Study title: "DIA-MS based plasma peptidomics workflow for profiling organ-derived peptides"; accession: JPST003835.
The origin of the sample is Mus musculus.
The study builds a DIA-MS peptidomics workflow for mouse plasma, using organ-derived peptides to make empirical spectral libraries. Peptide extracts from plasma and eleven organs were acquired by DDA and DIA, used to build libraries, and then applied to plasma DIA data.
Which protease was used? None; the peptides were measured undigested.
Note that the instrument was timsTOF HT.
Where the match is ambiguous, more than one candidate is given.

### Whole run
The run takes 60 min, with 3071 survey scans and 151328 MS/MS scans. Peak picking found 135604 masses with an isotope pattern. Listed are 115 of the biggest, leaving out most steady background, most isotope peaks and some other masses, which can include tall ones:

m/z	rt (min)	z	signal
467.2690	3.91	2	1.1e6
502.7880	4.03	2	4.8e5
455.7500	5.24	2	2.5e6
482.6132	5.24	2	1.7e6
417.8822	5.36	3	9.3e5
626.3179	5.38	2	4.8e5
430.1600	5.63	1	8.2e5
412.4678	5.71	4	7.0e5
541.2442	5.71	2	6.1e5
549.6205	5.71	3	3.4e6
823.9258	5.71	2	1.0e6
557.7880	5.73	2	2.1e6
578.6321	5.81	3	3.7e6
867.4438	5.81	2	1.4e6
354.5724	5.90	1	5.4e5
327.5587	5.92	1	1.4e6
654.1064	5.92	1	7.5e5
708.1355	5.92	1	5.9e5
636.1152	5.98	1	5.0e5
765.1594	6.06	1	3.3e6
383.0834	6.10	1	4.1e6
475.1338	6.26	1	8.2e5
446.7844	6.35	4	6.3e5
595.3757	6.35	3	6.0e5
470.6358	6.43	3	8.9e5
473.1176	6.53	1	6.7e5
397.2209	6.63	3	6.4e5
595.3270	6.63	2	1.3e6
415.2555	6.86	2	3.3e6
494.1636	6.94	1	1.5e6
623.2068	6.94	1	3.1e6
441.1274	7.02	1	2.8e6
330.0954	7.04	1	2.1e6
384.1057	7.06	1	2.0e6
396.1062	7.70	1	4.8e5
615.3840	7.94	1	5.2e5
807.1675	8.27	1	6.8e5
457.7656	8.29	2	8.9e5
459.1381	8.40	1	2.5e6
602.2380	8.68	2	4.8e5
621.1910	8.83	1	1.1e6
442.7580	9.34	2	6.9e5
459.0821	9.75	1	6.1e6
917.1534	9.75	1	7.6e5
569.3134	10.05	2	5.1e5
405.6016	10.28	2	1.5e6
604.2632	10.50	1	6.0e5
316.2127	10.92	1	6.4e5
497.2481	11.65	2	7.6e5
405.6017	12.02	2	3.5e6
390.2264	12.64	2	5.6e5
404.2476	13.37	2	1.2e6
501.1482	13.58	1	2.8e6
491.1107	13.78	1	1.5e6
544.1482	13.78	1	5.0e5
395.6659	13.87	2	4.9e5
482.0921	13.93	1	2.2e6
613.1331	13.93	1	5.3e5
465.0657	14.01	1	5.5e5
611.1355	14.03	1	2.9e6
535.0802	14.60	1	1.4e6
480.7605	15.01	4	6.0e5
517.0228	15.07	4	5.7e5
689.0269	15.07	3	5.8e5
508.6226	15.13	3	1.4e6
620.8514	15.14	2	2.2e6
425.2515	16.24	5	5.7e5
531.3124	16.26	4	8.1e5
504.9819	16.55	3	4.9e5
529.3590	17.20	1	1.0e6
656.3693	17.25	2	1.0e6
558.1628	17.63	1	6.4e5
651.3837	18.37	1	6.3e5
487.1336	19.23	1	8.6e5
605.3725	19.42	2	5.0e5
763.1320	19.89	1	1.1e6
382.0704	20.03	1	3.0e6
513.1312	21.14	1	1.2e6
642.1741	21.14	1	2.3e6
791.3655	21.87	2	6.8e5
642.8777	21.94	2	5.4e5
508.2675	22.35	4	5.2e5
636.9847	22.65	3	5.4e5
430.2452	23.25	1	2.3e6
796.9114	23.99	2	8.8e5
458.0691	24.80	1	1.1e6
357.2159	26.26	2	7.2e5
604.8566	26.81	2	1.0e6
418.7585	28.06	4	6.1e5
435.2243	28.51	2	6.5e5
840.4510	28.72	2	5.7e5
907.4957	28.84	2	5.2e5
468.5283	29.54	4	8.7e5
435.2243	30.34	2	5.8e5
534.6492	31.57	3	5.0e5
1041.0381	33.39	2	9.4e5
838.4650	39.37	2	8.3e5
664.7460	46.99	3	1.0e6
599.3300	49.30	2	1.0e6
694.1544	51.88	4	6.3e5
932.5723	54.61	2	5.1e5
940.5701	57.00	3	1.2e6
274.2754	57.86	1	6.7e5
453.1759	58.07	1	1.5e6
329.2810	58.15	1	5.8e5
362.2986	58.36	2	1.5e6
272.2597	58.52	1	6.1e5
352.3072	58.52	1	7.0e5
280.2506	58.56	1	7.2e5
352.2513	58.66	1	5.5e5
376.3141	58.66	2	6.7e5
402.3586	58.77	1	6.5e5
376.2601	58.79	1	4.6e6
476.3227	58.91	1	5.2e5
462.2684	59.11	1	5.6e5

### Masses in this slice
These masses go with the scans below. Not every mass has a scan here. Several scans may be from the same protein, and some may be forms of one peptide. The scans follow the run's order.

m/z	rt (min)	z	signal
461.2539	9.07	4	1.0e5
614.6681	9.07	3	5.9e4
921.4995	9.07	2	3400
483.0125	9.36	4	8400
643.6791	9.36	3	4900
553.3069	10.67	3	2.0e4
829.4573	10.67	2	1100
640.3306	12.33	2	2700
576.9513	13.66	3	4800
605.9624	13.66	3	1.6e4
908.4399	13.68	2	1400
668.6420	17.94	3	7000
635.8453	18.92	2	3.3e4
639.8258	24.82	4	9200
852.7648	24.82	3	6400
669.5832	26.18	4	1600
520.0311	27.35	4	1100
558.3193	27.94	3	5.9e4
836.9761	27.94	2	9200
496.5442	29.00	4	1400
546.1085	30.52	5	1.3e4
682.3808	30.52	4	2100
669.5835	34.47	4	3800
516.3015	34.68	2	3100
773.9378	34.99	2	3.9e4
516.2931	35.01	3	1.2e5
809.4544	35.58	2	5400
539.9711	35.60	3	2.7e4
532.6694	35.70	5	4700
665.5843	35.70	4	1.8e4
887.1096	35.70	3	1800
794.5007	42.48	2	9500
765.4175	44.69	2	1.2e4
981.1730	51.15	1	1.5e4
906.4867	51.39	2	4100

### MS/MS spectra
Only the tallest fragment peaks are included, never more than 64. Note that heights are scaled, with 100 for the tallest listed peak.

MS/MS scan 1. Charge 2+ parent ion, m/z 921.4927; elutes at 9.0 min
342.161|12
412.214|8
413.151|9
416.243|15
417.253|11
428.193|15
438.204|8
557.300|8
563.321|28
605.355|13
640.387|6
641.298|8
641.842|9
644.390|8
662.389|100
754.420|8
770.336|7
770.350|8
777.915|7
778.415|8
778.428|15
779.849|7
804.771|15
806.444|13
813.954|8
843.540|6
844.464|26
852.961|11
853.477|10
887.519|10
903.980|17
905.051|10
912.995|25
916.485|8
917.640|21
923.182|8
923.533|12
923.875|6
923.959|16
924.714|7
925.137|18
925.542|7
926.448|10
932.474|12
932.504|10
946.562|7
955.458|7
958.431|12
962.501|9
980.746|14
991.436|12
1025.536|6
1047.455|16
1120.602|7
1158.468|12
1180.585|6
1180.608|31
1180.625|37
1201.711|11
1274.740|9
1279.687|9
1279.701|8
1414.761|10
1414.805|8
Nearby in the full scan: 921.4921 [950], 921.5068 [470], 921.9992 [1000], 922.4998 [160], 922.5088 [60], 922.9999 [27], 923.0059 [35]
Assignment: SSLKFVPKGKEAAASQGH
Probability correct: 0.90
Protein: Methionine-R-sulfoxide reductase B1 (Msrb1, Q9JLC3)
Interpreted peaks: 416.24 [b4] | 428.19 [y4] | 563.32 [b5] | 641.30 [y7] | 662.39 [b6] | 770.34 [y8] | 777.92 [y15^2+] | 778.42 [y15^2+ 13C] | 806.44 [b16-18^2+] | 887.52 [b8] | 913.00 [precursor-17^2+] | 955.46 [y10] | 1180.61 [y12] | 1201.71 [b11] | 1279.69 [y13] | 1414.81 [b14]

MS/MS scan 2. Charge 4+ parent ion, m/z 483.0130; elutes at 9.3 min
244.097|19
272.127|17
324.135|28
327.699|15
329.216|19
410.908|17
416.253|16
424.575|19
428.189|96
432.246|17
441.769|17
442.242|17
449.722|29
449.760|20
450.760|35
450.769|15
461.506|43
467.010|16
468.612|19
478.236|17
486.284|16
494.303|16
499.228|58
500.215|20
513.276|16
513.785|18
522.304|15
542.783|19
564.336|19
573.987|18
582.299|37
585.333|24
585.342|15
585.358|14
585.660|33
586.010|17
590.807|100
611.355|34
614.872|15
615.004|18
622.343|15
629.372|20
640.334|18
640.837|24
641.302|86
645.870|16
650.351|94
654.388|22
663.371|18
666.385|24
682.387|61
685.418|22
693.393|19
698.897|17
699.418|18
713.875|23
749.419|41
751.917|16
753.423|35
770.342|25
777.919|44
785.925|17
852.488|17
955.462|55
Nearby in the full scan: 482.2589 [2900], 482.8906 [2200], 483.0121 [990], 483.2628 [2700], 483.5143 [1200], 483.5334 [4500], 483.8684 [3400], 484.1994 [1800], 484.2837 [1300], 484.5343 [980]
Compared with scan 1, this peptide measures about 87.05 Da heavier. Recurring here: that scan's y4, y7, y8, y10 and y15^2+.
Assignment: SSSLKFVPKGKEAAASQGH
Probability correct: 0.99
Protein: Methionine-R-sulfoxide reductase B1 (Msrb1, Q9JLC3)
Interpreted peaks: 244.10 [b3-18] | 324.14 [y3-17] | 329.22 [internal-SLK] | 416.25 [internal-SSLK] | 428.19 [y4] | 449.72 [y9^2+] | 478.24 [y10^2+] | 499.23 [y5] | 582.30 [y12-17^2+] | 585.66 [y17^3+] | 590.81 [y12^2+] | 611.36 [internal-PKGKEA] | 640.33 [y13^2+] | 640.84 [y13^2+ 13C] | 641.30 [y7] | 650.35 [b6] | 713.88 [y14^2+] | 749.42 [b7] | 770.34 [y8] | 777.92 [y15^2+] | 785.93 [b16-18^2+] | 955.46 [y10]

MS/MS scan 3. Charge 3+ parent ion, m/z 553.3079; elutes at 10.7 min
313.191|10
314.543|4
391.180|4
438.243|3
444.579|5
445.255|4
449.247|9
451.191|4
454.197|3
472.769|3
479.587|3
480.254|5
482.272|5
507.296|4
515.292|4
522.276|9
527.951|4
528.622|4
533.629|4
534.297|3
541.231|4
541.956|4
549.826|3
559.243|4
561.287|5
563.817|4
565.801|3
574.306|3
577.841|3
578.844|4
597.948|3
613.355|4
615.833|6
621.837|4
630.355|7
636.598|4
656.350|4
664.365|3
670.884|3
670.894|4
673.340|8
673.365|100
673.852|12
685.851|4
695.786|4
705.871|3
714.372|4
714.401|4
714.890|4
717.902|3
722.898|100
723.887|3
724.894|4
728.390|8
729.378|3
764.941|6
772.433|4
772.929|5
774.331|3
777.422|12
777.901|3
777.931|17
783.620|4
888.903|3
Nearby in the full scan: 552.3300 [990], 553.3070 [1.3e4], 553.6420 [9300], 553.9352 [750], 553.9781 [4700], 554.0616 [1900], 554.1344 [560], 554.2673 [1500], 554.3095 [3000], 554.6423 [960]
Assignment: NVVPTFGKKKGPNANS
Probability correct: 0.90
Protein: Ubiquitin-like FUBI-ribosomal protein eS30 fusion protein (Fau, P62862)
Interpreted peaks: 313.19 [b3] | 449.25 [y13^3+] | 515.29 [y15^3+] | 541.23 [y6-18] | 559.24 [y6] | 565.80 [y11-17^2+] | 574.31 [y11^2+] | 578.84 [b11^2+] | 615.83 [y12-18^2+] | 664.37 [y13-18^2+] | 673.37 [y13^2+] | 722.90 [y14^2+] | 772.43 [y15^2+] | 772.93 [y15^2+ 13C]

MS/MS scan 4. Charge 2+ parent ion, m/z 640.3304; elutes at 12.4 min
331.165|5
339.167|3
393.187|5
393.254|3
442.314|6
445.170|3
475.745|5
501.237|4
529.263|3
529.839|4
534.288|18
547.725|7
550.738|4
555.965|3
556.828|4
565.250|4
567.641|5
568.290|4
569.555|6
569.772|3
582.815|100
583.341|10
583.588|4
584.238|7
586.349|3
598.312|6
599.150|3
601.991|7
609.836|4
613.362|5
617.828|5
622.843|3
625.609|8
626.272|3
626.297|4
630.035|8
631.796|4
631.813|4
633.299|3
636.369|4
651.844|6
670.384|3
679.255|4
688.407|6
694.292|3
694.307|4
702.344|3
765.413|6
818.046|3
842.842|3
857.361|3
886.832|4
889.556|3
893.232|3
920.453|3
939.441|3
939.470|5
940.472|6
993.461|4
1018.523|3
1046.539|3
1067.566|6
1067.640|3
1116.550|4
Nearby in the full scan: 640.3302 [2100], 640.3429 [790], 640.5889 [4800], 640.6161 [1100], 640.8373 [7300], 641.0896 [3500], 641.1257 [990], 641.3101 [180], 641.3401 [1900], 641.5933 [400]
Assignment: DPKSSETAAFVK
Probability correct: 0.99
Protein: Retinoid-inducible serine carboxypeptidase (Scpep1, Q920A5)
Interpreted peaks: 393.25 [y3] | 529.26 [internal-PKSSE] | 534.29 [y10^2+] | 582.82 [y11^2+] | 626.27 [b6-18] | 631.81 [precursor-17^2+] | 636.37 [y6] | 765.41 [y7] | 939.47 [y9] | 1067.57 [y10]

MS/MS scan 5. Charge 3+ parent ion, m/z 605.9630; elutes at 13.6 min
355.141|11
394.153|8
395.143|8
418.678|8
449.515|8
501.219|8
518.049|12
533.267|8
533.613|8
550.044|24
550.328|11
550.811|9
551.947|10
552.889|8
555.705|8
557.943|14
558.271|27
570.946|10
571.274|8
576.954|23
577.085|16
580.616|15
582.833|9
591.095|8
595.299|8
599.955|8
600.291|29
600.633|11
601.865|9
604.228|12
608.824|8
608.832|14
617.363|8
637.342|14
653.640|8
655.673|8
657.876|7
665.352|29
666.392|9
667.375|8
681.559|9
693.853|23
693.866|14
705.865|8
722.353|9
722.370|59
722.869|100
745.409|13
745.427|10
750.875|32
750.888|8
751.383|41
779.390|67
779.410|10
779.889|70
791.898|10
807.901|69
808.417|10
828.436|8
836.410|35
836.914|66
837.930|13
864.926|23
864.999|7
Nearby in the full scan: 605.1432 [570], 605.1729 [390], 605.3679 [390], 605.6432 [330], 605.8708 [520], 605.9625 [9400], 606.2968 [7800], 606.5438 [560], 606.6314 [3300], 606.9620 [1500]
Assignment: SGGGGGGGGGDRGAAGASRLLE
Probability correct: 0.99
Protein: Glycine dehydrogenase (decarboxylating), mitochondrial (Gldc, Q91W43)
Interpreted peaks: 355.14 [b6-18] | 550.81 [y11^2+] | 557.94 [y20^3+] | 576.95 [y21^3+] | 599.96 [precursor-18^3+] | 600.29 [precursor-17^3+] | 617.36 [y5] | 665.35 [y14^2+] | 693.85 [y15^2+] | 722.37 [y16^2+] | 722.87 [y16^2+ 13C] | 745.43 [y7] | 750.88 [y17^2+] | 751.38 [y17^2+ 13C] | 779.39 [y18^2+] | 779.89 [y18^2+ 13C] | 807.90 [y19^2+] | 836.41 [y20^2+] | 836.91 [y20^2+ 13C] | 864.93 [y21^2+]

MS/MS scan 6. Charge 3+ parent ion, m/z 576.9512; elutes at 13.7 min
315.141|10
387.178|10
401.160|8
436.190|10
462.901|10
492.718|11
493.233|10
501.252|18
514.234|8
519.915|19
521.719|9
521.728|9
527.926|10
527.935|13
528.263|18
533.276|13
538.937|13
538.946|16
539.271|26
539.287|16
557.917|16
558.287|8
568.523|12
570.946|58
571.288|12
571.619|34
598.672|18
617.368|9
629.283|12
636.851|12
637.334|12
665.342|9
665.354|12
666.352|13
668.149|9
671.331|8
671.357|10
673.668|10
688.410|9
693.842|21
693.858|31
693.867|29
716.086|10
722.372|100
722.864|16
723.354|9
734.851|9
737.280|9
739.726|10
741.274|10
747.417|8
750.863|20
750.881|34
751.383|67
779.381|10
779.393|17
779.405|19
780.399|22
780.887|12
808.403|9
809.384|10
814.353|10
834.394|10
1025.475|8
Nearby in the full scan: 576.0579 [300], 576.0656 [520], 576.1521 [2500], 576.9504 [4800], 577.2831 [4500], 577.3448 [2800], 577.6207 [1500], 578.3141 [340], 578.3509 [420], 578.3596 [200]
Compared with scan 5, this peptide measures about 87.04 Da lighter. Shared peaks include that scan's y5, y14^2+, y15^2+, y16^2+, y17^2+ and y18^2+.
Assignment: GGGGGGGGGDRGAAGASRLLE
Probability correct: 0.90
Protein: Glycine dehydrogenase (decarboxylating), mitochondrial (Gldc, Q91W43)
Interpreted peaks: 492.72 [b14^2+] | 538.94 [y19^3+] | 570.95 [precursor-18^3+] | 617.37 [y5] | 665.34 [y14^2+] | 688.41 [y6] | 693.86 [y15^2+] | 722.37 [y16^2+] | 734.85 [b19^2+] | 750.88 [y17^2+] | 779.39 [y18^2+]

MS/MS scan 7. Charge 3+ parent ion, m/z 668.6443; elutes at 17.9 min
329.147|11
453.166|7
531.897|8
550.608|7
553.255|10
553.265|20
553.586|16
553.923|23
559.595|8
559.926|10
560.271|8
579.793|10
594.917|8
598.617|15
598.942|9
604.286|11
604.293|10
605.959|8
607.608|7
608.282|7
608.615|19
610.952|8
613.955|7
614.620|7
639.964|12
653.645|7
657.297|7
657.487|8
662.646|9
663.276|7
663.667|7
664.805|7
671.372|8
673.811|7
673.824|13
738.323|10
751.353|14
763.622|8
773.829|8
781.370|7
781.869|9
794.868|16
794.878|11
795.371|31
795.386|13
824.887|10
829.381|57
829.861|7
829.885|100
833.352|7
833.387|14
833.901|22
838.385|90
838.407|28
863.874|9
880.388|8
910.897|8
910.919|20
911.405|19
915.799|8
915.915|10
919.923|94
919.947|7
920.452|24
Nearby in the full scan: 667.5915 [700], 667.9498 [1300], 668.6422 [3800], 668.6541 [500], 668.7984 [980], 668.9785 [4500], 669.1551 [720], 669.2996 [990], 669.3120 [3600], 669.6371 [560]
Assignment: SSYQTNKERHDELSYF
Probability correct: 0.90
Protein: Cystatin-B (Cstb, Q62426)
Interpreted peaks: 329.15 [y2] | 662.65 [precursor-18^3+] | 663.28 [b6-18] | 664.81 [b11-18^2+] | 673.81 [b11^2+] | 738.32 [b12^2+] | 794.87 [b13^2+] | 824.89 [y13-18^2+] | 829.38 [b14-18^2+] | 829.89 [b14-17^2+] | 833.90 [y13^2+] | 838.39 [b14^2+] | 910.92 [b15-18^2+] | 911.41 [b15-17^2+] | 919.92 [b15^2+]

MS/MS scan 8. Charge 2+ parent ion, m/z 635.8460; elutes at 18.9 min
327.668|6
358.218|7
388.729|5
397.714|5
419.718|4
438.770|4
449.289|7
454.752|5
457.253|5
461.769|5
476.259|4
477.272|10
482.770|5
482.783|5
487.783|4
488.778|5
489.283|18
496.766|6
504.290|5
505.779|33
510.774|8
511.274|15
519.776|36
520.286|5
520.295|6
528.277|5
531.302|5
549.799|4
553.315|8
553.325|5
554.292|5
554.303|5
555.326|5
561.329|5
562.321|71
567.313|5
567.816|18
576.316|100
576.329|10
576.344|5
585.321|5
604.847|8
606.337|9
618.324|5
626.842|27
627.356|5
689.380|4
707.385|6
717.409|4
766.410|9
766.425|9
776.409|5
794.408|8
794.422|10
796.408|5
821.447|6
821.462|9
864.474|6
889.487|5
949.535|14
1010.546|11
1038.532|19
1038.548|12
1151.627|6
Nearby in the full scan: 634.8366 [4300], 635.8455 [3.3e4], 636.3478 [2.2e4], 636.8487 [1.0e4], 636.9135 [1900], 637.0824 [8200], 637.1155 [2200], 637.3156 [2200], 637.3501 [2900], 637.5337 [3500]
Assignment: SSFKRTSPFLT
Probability correct: 0.99
Protein: Glycine dehydrogenase (decarboxylating), mitochondrial (Gldc, Q91W43)
Interpreted peaks: 397.71 [b7^2+] | 477.27 [y4] | 510.77 [b9-18^2+] | 519.78 [b9^2+] | 567.31 [b10-18^2+] | 576.32 [b10^2+] | 606.34 [b5] | 626.84 [precursor-18^2+] | 689.38 [b6-18] | 707.39 [b6] | 766.43 [a7] | 776.41 [b7-18] | 794.42 [b7] | 821.45 [y7] | 949.54 [y8] | 1010.55 [a9] | 1038.53 [b9] | 1151.63 [b10]

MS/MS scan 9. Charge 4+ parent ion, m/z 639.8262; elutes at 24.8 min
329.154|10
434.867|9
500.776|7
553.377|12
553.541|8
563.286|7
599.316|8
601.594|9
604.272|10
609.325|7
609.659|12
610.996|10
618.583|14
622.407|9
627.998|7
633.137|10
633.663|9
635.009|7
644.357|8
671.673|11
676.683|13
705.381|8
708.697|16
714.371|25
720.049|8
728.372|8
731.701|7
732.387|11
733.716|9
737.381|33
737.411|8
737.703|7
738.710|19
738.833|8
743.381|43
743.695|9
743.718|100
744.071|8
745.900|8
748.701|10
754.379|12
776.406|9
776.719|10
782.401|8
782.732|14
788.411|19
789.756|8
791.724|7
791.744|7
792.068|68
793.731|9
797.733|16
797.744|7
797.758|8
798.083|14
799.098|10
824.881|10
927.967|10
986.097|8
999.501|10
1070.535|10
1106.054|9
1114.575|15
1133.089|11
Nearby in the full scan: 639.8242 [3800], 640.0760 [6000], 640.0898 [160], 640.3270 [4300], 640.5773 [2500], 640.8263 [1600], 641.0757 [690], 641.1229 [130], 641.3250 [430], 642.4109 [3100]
Assignment: KPLTLSSYQTNKERHDELSYF
Probability correct: 0.90
Protein: Cystatin-B (Cstb, Q62426)
Interpreted peaks: 329.15 [y2] | 500.78 [b9-18^2+] | 553.38 [b5] | 622.41 [b6-18] | 633.66 [b16^3+] | 676.68 [b17^3+] | 714.37 [b18^3+] | 737.38 [b13-17^2+] | 743.38 [b19^3+] | 743.72 [b19^3+ 13C] | 745.90 [b13^2+] | 797.73 [b20^3+] | 824.88 [y13-18^2+] | 1106.05 [b19-17^2+] | 1114.58 [b19^2+]

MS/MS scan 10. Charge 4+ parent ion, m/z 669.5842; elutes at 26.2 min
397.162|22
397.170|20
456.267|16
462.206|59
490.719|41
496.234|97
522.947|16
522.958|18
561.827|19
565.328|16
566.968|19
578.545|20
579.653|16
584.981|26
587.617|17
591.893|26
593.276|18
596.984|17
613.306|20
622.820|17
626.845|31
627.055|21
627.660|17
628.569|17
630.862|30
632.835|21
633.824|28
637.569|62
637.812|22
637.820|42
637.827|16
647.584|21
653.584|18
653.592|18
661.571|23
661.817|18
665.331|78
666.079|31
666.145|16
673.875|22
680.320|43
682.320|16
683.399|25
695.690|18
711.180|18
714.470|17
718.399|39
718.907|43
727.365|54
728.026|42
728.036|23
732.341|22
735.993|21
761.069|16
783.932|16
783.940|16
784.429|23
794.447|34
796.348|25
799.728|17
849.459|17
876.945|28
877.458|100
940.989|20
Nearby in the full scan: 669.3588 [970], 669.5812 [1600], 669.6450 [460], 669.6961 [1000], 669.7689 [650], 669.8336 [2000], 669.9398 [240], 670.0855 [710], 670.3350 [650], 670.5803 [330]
Assignment: AGHMVPSDQGEMALKMM(ox)KLVTKQE
Probability correct: 0.45
Also possible: AGHMVPSDQGEMALKM(ox)MKLVTKQE (0.40); anything else (0.15)
The peaks do not settle the modification site.
Protein: Retinoid-inducible serine carboxypeptidase (Scpep1, Q920A5)
Interpreted peaks, taking the likeliest candidate: 397.16 [b4] | 462.21 [b9^2+] | 490.72 [b10^2+] | 496.23 [b5] | 522.95 [y13^3+] | 584.98 [y15^3+] | 593.28 [b6] | 627.66 [y16^3+] | 637.57 [y22^4+] | 637.82 [y22^4+ 13C] | 653.58 [precursor-64^4+] | 665.33 [precursor-17^4+] | 673.88 [y11-18^2+] | 680.32 [b7] | 718.40 [y12^2+] | 718.91 [y12^2+ 13C] | 727.37 [y19^3+] | 783.93 [y13^2+] | 784.43 [y13^2+ 13C] | 876.95 [y15^2+] | 940.99 [y16^2+]

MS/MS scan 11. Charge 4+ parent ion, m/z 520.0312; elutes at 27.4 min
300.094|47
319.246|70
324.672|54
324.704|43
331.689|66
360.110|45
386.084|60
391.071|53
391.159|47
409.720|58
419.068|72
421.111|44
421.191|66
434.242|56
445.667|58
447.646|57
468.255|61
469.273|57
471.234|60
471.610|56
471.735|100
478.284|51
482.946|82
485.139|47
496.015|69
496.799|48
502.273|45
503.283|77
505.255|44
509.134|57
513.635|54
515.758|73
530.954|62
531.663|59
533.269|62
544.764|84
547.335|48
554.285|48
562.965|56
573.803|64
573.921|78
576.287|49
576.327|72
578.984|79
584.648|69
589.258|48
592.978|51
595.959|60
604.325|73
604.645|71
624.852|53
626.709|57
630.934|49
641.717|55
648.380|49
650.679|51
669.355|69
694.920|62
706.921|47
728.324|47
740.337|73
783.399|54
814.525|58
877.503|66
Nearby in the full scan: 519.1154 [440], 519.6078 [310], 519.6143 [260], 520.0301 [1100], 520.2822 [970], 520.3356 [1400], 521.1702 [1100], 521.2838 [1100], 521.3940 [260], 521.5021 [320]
Assignment: GARGYVAHEFILDTRPFK
Probability correct: 0.90
Protein: Glycine dehydrogenase (decarboxylating), mitochondrial (Gldc, Q91W43)
Interpreted peaks: 468.26 [y11^3+] | 471.23 [b9^2+] | 505.26 [b5] | 544.76 [b10^2+] | 547.34 [y4] | 562.97 [b15^3+] | 576.33 [a6] | 604.33 [b6] | 648.38 [y5]

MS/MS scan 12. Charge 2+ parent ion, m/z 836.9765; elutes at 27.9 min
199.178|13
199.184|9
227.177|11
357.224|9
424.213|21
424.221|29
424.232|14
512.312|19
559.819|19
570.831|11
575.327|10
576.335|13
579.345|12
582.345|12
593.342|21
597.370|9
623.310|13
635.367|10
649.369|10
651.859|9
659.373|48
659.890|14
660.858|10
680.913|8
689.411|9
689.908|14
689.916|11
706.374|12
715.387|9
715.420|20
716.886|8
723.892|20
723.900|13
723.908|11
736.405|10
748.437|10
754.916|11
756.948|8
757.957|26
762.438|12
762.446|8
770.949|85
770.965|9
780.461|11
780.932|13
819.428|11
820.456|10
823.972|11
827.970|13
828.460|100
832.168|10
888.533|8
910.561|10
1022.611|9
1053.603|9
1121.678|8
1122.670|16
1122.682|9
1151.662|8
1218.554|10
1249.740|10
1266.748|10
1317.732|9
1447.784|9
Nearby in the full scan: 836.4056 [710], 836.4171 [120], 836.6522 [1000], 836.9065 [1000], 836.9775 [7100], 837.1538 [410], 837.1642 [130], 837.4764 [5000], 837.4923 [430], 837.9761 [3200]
Assignment: IIEPSLRQLAQKYN
Probability correct: 0.99
Protein: Ubiquitin-ribosomal protein eL40 fusion protein (Uba52, P62984)
Interpreted peaks: 199.18 [a2] | 227.18 [b2] | 357.22 [internal-SLR] | 424.22 [y3] | 623.31 [y5] | 659.37 [y11^2+] | 680.91 [b12-17^2+] | 689.41 [b12^2+] | 689.91 [b12^2+ 13C] | 689.92 [b12^2+ 13C] | 715.39 [y12-17^2+] | 723.89 [y12^2+] | 736.41 [y6] | 762.44 [b13-17^2+] | 770.95 [b13^2+] | 827.97 [precursor-18^2+] | 828.46 [precursor-17^2+] | 1121.68 [b10] | 1122.68 [b10 13C] | 1249.74 [b11] | 1317.73 [y11]

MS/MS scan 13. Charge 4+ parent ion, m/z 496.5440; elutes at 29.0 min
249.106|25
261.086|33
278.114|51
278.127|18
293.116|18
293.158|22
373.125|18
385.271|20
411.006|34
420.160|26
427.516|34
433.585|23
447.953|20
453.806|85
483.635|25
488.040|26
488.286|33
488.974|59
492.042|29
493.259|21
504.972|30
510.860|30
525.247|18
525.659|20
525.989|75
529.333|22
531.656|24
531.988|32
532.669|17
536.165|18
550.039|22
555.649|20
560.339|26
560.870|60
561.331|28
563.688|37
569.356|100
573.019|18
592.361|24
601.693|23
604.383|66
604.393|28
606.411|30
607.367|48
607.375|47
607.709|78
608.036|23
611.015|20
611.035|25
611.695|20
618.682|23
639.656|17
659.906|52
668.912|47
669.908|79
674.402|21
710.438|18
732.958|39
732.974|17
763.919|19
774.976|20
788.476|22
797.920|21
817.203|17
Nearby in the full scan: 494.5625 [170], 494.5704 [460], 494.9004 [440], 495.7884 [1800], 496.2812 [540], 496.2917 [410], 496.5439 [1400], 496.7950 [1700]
Assignment: YNIQKESTLHLVLRLR
Probability correct: 0.99
Protein: Ubiquitin-ribosomal protein eL40 fusion protein (Uba52, P62984) (or a close relative)
Interpreted peaks: 261.09 [b2-17] | 278.11 [b2] | 385.27 [y6^2+] | 453.81 [y7^2+] | 488.97 [y12^3+] | 492.04 [precursor-18^4+] | 531.66 [y13^3+] | 531.99 [y13^3+ 13C] | 560.87 [y9^2+] | 569.36 [y14^3+] | 604.38 [y10^2+] | 607.37 [y15^3+] | 659.91 [y11-18^2+] | 668.91 [y11^2+] | 732.96 [y12^2+] | 788.48 [y13-17^2+]

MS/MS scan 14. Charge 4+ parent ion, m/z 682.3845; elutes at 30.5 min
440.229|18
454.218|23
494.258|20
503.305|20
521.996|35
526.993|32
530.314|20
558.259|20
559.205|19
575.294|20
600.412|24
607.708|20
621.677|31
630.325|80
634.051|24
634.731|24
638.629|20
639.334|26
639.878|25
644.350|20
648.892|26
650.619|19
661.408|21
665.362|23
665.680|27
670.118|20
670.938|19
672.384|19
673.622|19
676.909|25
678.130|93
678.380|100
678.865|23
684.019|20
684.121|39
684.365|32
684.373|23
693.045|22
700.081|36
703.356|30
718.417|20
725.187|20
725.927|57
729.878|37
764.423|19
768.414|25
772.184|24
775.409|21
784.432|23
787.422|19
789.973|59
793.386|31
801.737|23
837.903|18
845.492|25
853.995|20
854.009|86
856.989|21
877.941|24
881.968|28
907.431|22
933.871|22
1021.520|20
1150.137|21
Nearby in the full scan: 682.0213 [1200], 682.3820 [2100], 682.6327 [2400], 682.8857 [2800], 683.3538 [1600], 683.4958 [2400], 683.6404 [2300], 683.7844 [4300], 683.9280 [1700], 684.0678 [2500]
Assignment: GRTLSDYNIQKESTLHLVLRLRGG
Probability correct: 0.90
Protein: Ubiquitin-ribosomal protein eL40 fusion protein (Uba52, P62984) (or a close relative)
Interpreted peaks: 454.22 [b8^2+] | 526.99 [y14^3+] | 630.33 [b6] | 661.41 [y12^2+] | 678.13 [precursor-17^4+] | 678.38 [precursor-17^4+ 13C] | 703.36 [b12^2+] | 725.93 [y13^2+] | 789.97 [y14^2+] | 793.39 [b7] | 845.49 [y15-17^2+] | 854.01 [y15^2+] | 907.43 [b8] | 1150.14 [y20^2+]

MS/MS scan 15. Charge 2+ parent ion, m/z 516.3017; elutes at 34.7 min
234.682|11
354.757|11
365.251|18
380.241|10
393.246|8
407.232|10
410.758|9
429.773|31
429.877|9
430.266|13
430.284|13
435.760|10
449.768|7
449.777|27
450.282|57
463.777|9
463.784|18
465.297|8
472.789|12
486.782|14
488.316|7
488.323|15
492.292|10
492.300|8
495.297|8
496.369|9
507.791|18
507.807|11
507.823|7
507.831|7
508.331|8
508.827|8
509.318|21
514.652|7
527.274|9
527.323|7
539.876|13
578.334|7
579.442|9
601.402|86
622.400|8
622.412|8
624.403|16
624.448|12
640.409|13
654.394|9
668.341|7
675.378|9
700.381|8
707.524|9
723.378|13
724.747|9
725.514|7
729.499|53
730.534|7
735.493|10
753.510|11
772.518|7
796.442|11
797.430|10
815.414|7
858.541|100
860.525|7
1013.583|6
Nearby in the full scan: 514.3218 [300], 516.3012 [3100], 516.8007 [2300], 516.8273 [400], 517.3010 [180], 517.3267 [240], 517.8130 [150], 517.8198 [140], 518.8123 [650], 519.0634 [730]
Assignment: (ac)-MEKLRLLS
Probability correct: 0.99
Protein: Peroxisomal membrane protein PEX16 (Pex16, Q91XC9)
Interpreted peaks: 365.25 [y6^2+] | 407.23 [b6^2+] | 429.77 [y7^2+] | 463.78 [b7^2+] | 488.32 [y4] | 507.79 [precursor-17^2+] | 601.40 [y5] | 700.38 [b5] | 729.50 [y6] | 796.44 [b6-17] | 858.54 [y7]

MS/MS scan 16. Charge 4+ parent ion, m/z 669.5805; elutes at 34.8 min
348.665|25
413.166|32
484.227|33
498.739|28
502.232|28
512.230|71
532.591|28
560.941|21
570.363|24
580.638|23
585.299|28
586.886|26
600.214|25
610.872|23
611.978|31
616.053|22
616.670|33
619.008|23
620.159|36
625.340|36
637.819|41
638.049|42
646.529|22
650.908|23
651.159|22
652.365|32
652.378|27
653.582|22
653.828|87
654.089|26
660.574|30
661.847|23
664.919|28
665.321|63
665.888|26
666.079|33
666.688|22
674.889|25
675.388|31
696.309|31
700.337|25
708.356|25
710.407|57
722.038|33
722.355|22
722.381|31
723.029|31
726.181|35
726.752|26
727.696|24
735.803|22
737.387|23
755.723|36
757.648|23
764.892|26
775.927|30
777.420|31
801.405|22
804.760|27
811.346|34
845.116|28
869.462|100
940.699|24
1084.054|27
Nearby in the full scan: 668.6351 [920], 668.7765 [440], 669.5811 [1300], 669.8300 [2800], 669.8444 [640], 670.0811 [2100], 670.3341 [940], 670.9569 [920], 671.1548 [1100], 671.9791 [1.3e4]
Assignment: AGHM(ox)VPSDQGEMALKMMKLVTKQE
Probability correct: 0.90
Protein: Retinoid-inducible serine carboxypeptidase (Scpep1, Q920A5)
Interpreted peaks: 348.67 [b7^2+] | 413.17 [b4] | 512.23 [b5] | 653.58 [precursor-64^4+] | 665.32 [precursor-17^4+] | 665.89 [y11-18^2+] | 674.89 [y11^2+] | 675.39 [y11^2+ 13C] | 696.31 [b7] | 710.41 [y12^2+] | 722.04 [y19^3+] | 775.93 [y13^2+] | 811.35 [b8]

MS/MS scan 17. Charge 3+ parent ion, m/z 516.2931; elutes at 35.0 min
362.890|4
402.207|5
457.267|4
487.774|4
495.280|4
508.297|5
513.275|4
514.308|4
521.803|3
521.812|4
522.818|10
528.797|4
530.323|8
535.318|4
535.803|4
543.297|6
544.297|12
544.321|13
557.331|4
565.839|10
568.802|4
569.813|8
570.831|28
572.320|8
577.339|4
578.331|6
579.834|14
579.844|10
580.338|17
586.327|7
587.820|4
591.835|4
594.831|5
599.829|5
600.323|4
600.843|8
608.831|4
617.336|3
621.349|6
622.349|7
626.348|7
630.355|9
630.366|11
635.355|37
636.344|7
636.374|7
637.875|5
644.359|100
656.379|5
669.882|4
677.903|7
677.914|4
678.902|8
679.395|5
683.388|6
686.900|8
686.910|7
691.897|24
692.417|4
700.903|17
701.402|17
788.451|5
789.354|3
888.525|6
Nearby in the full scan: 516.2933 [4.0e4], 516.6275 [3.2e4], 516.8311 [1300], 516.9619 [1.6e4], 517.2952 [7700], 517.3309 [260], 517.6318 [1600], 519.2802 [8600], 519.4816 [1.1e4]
Assignment: QDIRKFVSLAELQ
Probability correct: 0.98
Protein: Epoxide hydrolase 1 (Ephx1, Q9D379)
Interpreted peaks: 487.77 [b8^2+] | 513.28 [b4] | 535.32 [b9-18^2+] | 535.80 [b9-17^2+] | 544.32 [b9^2+] | 570.83 [b10-18^2+] | 579.83 [b10^2+] | 580.34 [b10^2+ 13C] | 635.36 [b11-18^2+] | 644.36 [b11^2+] | 691.90 [b12-18^2+] | 700.90 [b12^2+] | 701.40 [y12-17^2+] | 788.45 [b6]

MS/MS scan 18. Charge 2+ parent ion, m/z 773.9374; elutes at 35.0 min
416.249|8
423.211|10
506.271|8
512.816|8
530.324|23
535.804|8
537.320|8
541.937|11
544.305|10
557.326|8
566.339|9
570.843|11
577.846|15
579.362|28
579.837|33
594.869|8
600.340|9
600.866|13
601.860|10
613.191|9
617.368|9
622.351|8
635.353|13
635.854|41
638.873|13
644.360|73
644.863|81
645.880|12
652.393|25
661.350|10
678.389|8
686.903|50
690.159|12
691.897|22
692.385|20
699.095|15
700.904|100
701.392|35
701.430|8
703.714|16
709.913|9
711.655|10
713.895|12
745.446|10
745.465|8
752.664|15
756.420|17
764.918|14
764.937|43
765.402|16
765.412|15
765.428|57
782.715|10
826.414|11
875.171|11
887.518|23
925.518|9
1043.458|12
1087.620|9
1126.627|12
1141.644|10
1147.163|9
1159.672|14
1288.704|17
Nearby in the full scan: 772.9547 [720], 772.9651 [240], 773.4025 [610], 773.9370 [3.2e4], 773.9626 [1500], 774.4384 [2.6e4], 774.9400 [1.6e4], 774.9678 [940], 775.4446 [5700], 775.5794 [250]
The same neutral mass as scan 17, in a different charge state and at about the same time. Recurring here: scan 17's b10^2+, b11^2+ and b12^2+.
Assignment: QDIRKFVSLAELQ
Probability correct: 0.99
Protein: Epoxide hydrolase 1 (Ephx1, Q9D379)
Interpreted peaks: 535.80 [b9-17^2+] | 579.84 [b10^2+] | 635.35 [b11-18^2+] | 635.85 [b11-17^2+] | 644.36 [b11^2+] | 644.86 [b11^2+ 13C] | 652.39 [y11^2+] | 691.90 [b12-18^2+] | 692.39 [b12-17^2+] | 700.90 [b12^2+] | 701.39 [y12-17^2+] | 709.91 [y12^2+] | 764.94 [precursor-18^2+] | 765.43 [precursor-17^2+] | 887.52 [b7] | 1087.62 [b9] | 1141.64 [b10-17]

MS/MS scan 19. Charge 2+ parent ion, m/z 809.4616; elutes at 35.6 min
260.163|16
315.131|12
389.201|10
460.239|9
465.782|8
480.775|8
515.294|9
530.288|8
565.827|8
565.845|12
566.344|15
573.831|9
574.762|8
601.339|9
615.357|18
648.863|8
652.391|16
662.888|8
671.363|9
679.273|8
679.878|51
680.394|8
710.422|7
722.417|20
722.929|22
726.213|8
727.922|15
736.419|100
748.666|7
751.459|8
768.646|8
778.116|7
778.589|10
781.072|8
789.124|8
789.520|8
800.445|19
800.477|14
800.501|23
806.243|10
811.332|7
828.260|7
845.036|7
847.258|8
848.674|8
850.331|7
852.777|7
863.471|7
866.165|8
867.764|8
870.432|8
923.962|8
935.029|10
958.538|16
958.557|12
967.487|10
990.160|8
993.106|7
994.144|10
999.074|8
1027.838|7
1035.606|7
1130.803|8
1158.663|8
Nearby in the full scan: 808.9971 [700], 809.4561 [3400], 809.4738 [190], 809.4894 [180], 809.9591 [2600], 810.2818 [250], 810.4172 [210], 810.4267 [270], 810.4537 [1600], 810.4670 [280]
Compared with scan 18, this peptide measures about 71.05 Da heavier. Recurring here: that scan's y11^2+. Shifted by that mass, divided by the ion's charge: scan 18's b9 to 1158.66 (b10 here), b10^2+ to 615.36 (b11^2+ here), b11^2+ to 679.88 (b12^2+ here), b12^2+ to 736.42 (b13^2+ here).
Assignment: AQDIRKFVSLAELQ
Probability correct: 0.90
Protein: Epoxide hydrolase 1 (Ephx1, Q9D379)
Interpreted peaks: 260.16 [y2] | 315.13 [b3] | 389.20 [y3] | 460.24 [y4] | 615.36 [b11^2+] | 652.39 [y11^2+] | 671.36 [b12-17^2+] | 679.88 [b12^2+] | 736.42 [b13^2+] | 800.45 [precursor-18^2+] | 958.54 [b8] | 1158.66 [b10]

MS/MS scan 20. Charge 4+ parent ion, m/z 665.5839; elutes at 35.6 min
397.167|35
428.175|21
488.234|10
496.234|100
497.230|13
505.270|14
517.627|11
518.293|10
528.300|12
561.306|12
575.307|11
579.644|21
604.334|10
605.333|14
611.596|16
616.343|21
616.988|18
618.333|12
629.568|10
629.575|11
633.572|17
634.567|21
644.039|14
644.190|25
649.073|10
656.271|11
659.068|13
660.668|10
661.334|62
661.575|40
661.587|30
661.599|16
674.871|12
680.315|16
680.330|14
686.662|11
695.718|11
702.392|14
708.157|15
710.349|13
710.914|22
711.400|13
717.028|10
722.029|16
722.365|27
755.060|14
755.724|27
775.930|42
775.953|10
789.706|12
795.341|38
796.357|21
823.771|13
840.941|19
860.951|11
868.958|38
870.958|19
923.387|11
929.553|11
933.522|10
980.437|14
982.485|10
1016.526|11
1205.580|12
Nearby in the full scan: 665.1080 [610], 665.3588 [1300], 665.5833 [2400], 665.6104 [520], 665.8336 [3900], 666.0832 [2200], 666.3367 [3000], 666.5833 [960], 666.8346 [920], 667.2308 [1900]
Against scan 16, this peptide measures about 15.99 Da lighter. Recurring here: scan 16's y13^2+ and y19^3+. Shifted by that mass: that scan's b5 to 496.23, b7 to 680.32, b8 to 795.34.
Assignment: AGHMVPSDQGEMALKMMKLVTKQE
Probability correct: 0.90
Protein: Retinoid-inducible serine carboxypeptidase (Scpep1, Q920A5)
Interpreted peaks: 397.17 [b4] | 428.18 [internal-PSDQ] | 488.23 [y4-17] | 496.23 [b5] | 505.27 [y4] | 517.63 [y13^3+] | 579.64 [y15^3+] | 604.33 [y5] | 633.57 [y22^4+] | 656.27 [b13^2+] | 660.67 [y17^3+] | 661.33 [precursor-17^4+] | 661.59 [precursor-17^4+ 13C] | 680.32 [b7] | 722.03 [y19^3+] | 722.37 [y19^3+ 13C] | 755.06 [y20^3+] | 775.93 [y13^2+] | 795.34 [b8] | 868.96 [y15^2+] | 923.39 [b9] | 980.44 [b10]

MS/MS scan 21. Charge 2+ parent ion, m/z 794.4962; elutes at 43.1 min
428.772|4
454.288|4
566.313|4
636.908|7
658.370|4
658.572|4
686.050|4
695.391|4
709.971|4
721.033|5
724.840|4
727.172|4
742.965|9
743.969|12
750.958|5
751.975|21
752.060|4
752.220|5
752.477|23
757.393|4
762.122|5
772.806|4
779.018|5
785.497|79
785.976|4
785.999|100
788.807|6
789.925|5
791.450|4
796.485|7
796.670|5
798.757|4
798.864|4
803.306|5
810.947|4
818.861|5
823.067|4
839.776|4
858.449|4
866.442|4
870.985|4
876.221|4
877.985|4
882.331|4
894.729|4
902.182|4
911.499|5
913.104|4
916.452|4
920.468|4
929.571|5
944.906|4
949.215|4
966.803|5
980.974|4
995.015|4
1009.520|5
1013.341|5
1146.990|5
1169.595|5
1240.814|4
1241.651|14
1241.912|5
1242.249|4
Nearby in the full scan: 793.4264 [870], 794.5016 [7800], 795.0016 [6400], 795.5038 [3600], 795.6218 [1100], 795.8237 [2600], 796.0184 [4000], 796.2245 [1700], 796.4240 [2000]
Assignment: unassigned

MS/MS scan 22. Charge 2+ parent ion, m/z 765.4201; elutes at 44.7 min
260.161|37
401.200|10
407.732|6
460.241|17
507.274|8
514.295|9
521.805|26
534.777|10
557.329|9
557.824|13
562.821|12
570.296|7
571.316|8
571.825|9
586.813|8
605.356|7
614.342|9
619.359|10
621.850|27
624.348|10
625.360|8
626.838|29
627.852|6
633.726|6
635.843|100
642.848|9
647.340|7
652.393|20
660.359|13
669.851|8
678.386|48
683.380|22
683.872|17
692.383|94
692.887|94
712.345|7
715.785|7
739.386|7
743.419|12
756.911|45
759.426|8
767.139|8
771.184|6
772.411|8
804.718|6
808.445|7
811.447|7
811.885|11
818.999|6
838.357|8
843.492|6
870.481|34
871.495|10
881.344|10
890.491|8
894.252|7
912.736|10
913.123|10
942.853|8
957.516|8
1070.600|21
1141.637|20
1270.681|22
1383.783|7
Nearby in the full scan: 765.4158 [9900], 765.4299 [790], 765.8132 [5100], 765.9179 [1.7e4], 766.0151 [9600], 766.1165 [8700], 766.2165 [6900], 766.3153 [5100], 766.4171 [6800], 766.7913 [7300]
Compared with scan 17, the neutral mass is about 17.03 Da lighter. Shifted by that mass, divided by the ion's charge: scan 17's b10^2+ to 571.32, b11^2+ to 635.84, b12^2+ to 692.38.
Assignment: (pyro)-QDIRKFVSLAELQ
Probability correct: 0.99
Protein: Epoxide hydrolase 1 (Ephx1, Q9D379)
Interpreted peaks: 260.16 [y2] | 460.24 [y4] | 571.32 [b10^2+] | 624.35 [b5] | 626.84 [b11-18^2+] | 635.84 [b11^2+] | 652.39 [y11^2+] | 660.36 [y6] | 683.38 [b12-18^2+] | 683.87 [b12-17^2+] | 692.38 [b12^2+] | 692.89 [b12^2+ 13C] | 756.91 [precursor-17^2+] | 759.43 [y7] | 870.48 [b7] | 957.52 [b8] | 1070.60 [b9] | 1141.64 [b10] | 1270.68 [b11]

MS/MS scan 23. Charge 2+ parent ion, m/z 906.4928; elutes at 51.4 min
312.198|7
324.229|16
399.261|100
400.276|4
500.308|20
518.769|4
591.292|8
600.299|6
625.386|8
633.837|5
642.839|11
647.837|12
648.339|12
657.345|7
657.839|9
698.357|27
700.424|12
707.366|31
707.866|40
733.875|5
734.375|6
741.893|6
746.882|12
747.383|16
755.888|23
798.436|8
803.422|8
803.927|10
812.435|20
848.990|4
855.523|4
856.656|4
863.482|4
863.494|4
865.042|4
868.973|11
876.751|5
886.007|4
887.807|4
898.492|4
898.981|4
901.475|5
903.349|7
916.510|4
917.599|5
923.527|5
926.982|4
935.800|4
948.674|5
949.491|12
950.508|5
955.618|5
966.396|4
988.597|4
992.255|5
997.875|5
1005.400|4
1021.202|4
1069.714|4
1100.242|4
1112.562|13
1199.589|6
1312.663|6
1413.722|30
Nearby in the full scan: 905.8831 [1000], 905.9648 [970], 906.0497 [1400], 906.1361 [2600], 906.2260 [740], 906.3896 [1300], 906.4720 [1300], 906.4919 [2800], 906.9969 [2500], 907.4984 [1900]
Assignment: MSFISRNIYSLTPLLG
Probability correct: 0.99
Protein: Epoxide hydrolase 1 (Ephx1, Q9D379)
Interpreted peaks: 324.23 [internal-PLL] | 399.26 [y4] | 500.31 [y5] | 591.29 [b10-18^2+] | 600.30 [b10^2+] | 647.84 [b11-18^2+] | 648.34 [b11-18^2+ 13C] | 698.36 [b12-18^2+] | 700.42 [y7] | 707.37 [b12^2+] | 707.87 [b12^2+ 13C] | 746.88 [b13-18^2+] | 747.38 [b13-17^2+] | 755.89 [b13^2+] | 803.42 [b14-18^2+] | 803.93 [b14-17^2+] | 812.44 [b14^2+] | 863.48 [y8] | 868.97 [b15^2+] | 949.49 [b8] | 1112.56 [b9] | 1199.59 [b10] | 1312.66 [b11] | 1413.72 [b12]

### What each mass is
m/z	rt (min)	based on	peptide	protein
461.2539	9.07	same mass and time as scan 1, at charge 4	SSLKFVPKGKEAAASQGH	Msrb1
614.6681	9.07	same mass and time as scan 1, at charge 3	SSLKFVPKGKEAAASQGH	Msrb1
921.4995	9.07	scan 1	SSLKFVPKGKEAAASQGH	Msrb1
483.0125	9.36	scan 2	SSSLKFVPKGKEAAASQGH	Msrb1
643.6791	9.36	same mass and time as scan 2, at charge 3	SSSLKFVPKGKEAAASQGH	Msrb1
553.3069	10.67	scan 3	NVVPTFGKKKGPNANS	Fau
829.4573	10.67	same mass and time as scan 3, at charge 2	NVVPTFGKKKGPNANS	Fau
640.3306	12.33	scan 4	DPKSSETAAFVK	Scpep1
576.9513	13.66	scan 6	GGGGGGGGGDRGAAGASRLLE	Gldc
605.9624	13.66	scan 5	SGGGGGGGGGDRGAAGASRLLE	Gldc
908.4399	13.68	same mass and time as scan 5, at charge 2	SGGGGGGGGGDRGAAGASRLLE	Gldc
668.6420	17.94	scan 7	SSYQTNKERHDELSYF	Cstb
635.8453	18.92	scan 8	SSFKRTSPFLT	Gldc
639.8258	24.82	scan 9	KPLTLSSYQTNKERHDELSYF	Cstb
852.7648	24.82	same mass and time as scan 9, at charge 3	KPLTLSSYQTNKERHDELSYF	Cstb
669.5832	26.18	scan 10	AGHMVPSDQGEMALKMM(ox)KLVTKQE (site uncertain)	Scpep1
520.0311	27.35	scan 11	GARGYVAHEFILDTRPFK	Gldc
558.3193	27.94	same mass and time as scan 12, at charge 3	IIEPSLRQLAQKYN	Uba52
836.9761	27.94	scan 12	IIEPSLRQLAQKYN	Uba52
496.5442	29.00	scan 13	YNIQKESTLHLVLRLR	Uba52 (or a close relative)
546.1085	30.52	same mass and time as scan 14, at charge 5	GRTLSDYNIQKESTLHLVLRLRGG	Uba52 (or a close relative)
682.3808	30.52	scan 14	GRTLSDYNIQKESTLHLVLRLRGG	Uba52 (or a close relative)
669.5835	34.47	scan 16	AGHM(ox)VPSDQGEMALKMMKLVTKQE	Scpep1
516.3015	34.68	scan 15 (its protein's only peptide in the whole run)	(ac)-MEKLRLLS	Pex16 (rests on one peptide)
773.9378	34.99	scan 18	QDIRKFVSLAELQ	Ephx1
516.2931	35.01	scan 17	QDIRKFVSLAELQ	Ephx1
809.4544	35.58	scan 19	AQDIRKFVSLAELQ	Ephx1
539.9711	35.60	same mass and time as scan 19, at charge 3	AQDIRKFVSLAELQ	Ephx1
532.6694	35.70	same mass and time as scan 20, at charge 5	AGHMVPSDQGEMALKMMKLVTKQE	Scpep1
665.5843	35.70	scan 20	AGHMVPSDQGEMALKMMKLVTKQE	Scpep1
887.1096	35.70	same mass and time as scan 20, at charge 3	AGHMVPSDQGEMALKMMKLVTKQE	Scpep1
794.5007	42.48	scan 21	unassigned	-
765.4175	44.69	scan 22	(pyro)-QDIRKFVSLAELQ	Ephx1
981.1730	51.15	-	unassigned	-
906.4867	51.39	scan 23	MSFISRNIYSLTPLLG	Ephx1

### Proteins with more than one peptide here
- Scans 1 and 2: 2 peptides of Methionine-R-sulfoxide reductase B1 (Msrb1, Q9JLC3). These scans cover residues 98-116 of its 116 residues.
- Scans 4, 10, 16 and 20: 2 peptides of Retinoid-inducible serine carboxypeptidase (Scpep1, Q920A5). These scans cover residues 405-416 and 429-452 of its 452 residues.
- Scans 5, 6, 8 and 11: 4 peptides of Glycine dehydrogenase (decarboxylating), mitochondrial (Gldc, Q91W43). These scans cover residues 38-59, 516-526 and 859-876 of its 1025 residues.
- Scans 7 and 9: 2 peptides of Cystatin-B (Cstb, Q62426). These scans cover residues 78-98 of its 98 residues.
- Scans 12, 13 and 14: 3 peptides of Ubiquitin-ribosomal protein eL40 fusion protein (Uba52, P62984). These scans cover residues 53-90 of its 128 residues. 2 of the peptides could also come from a close relative.
- Scans 17, 18, 19, 22 and 23: 3 peptides of Epoxide hydrolase 1 (Ephx1, Q9D379). These scans cover residues 250-265 and 442-455 of its 455 residues.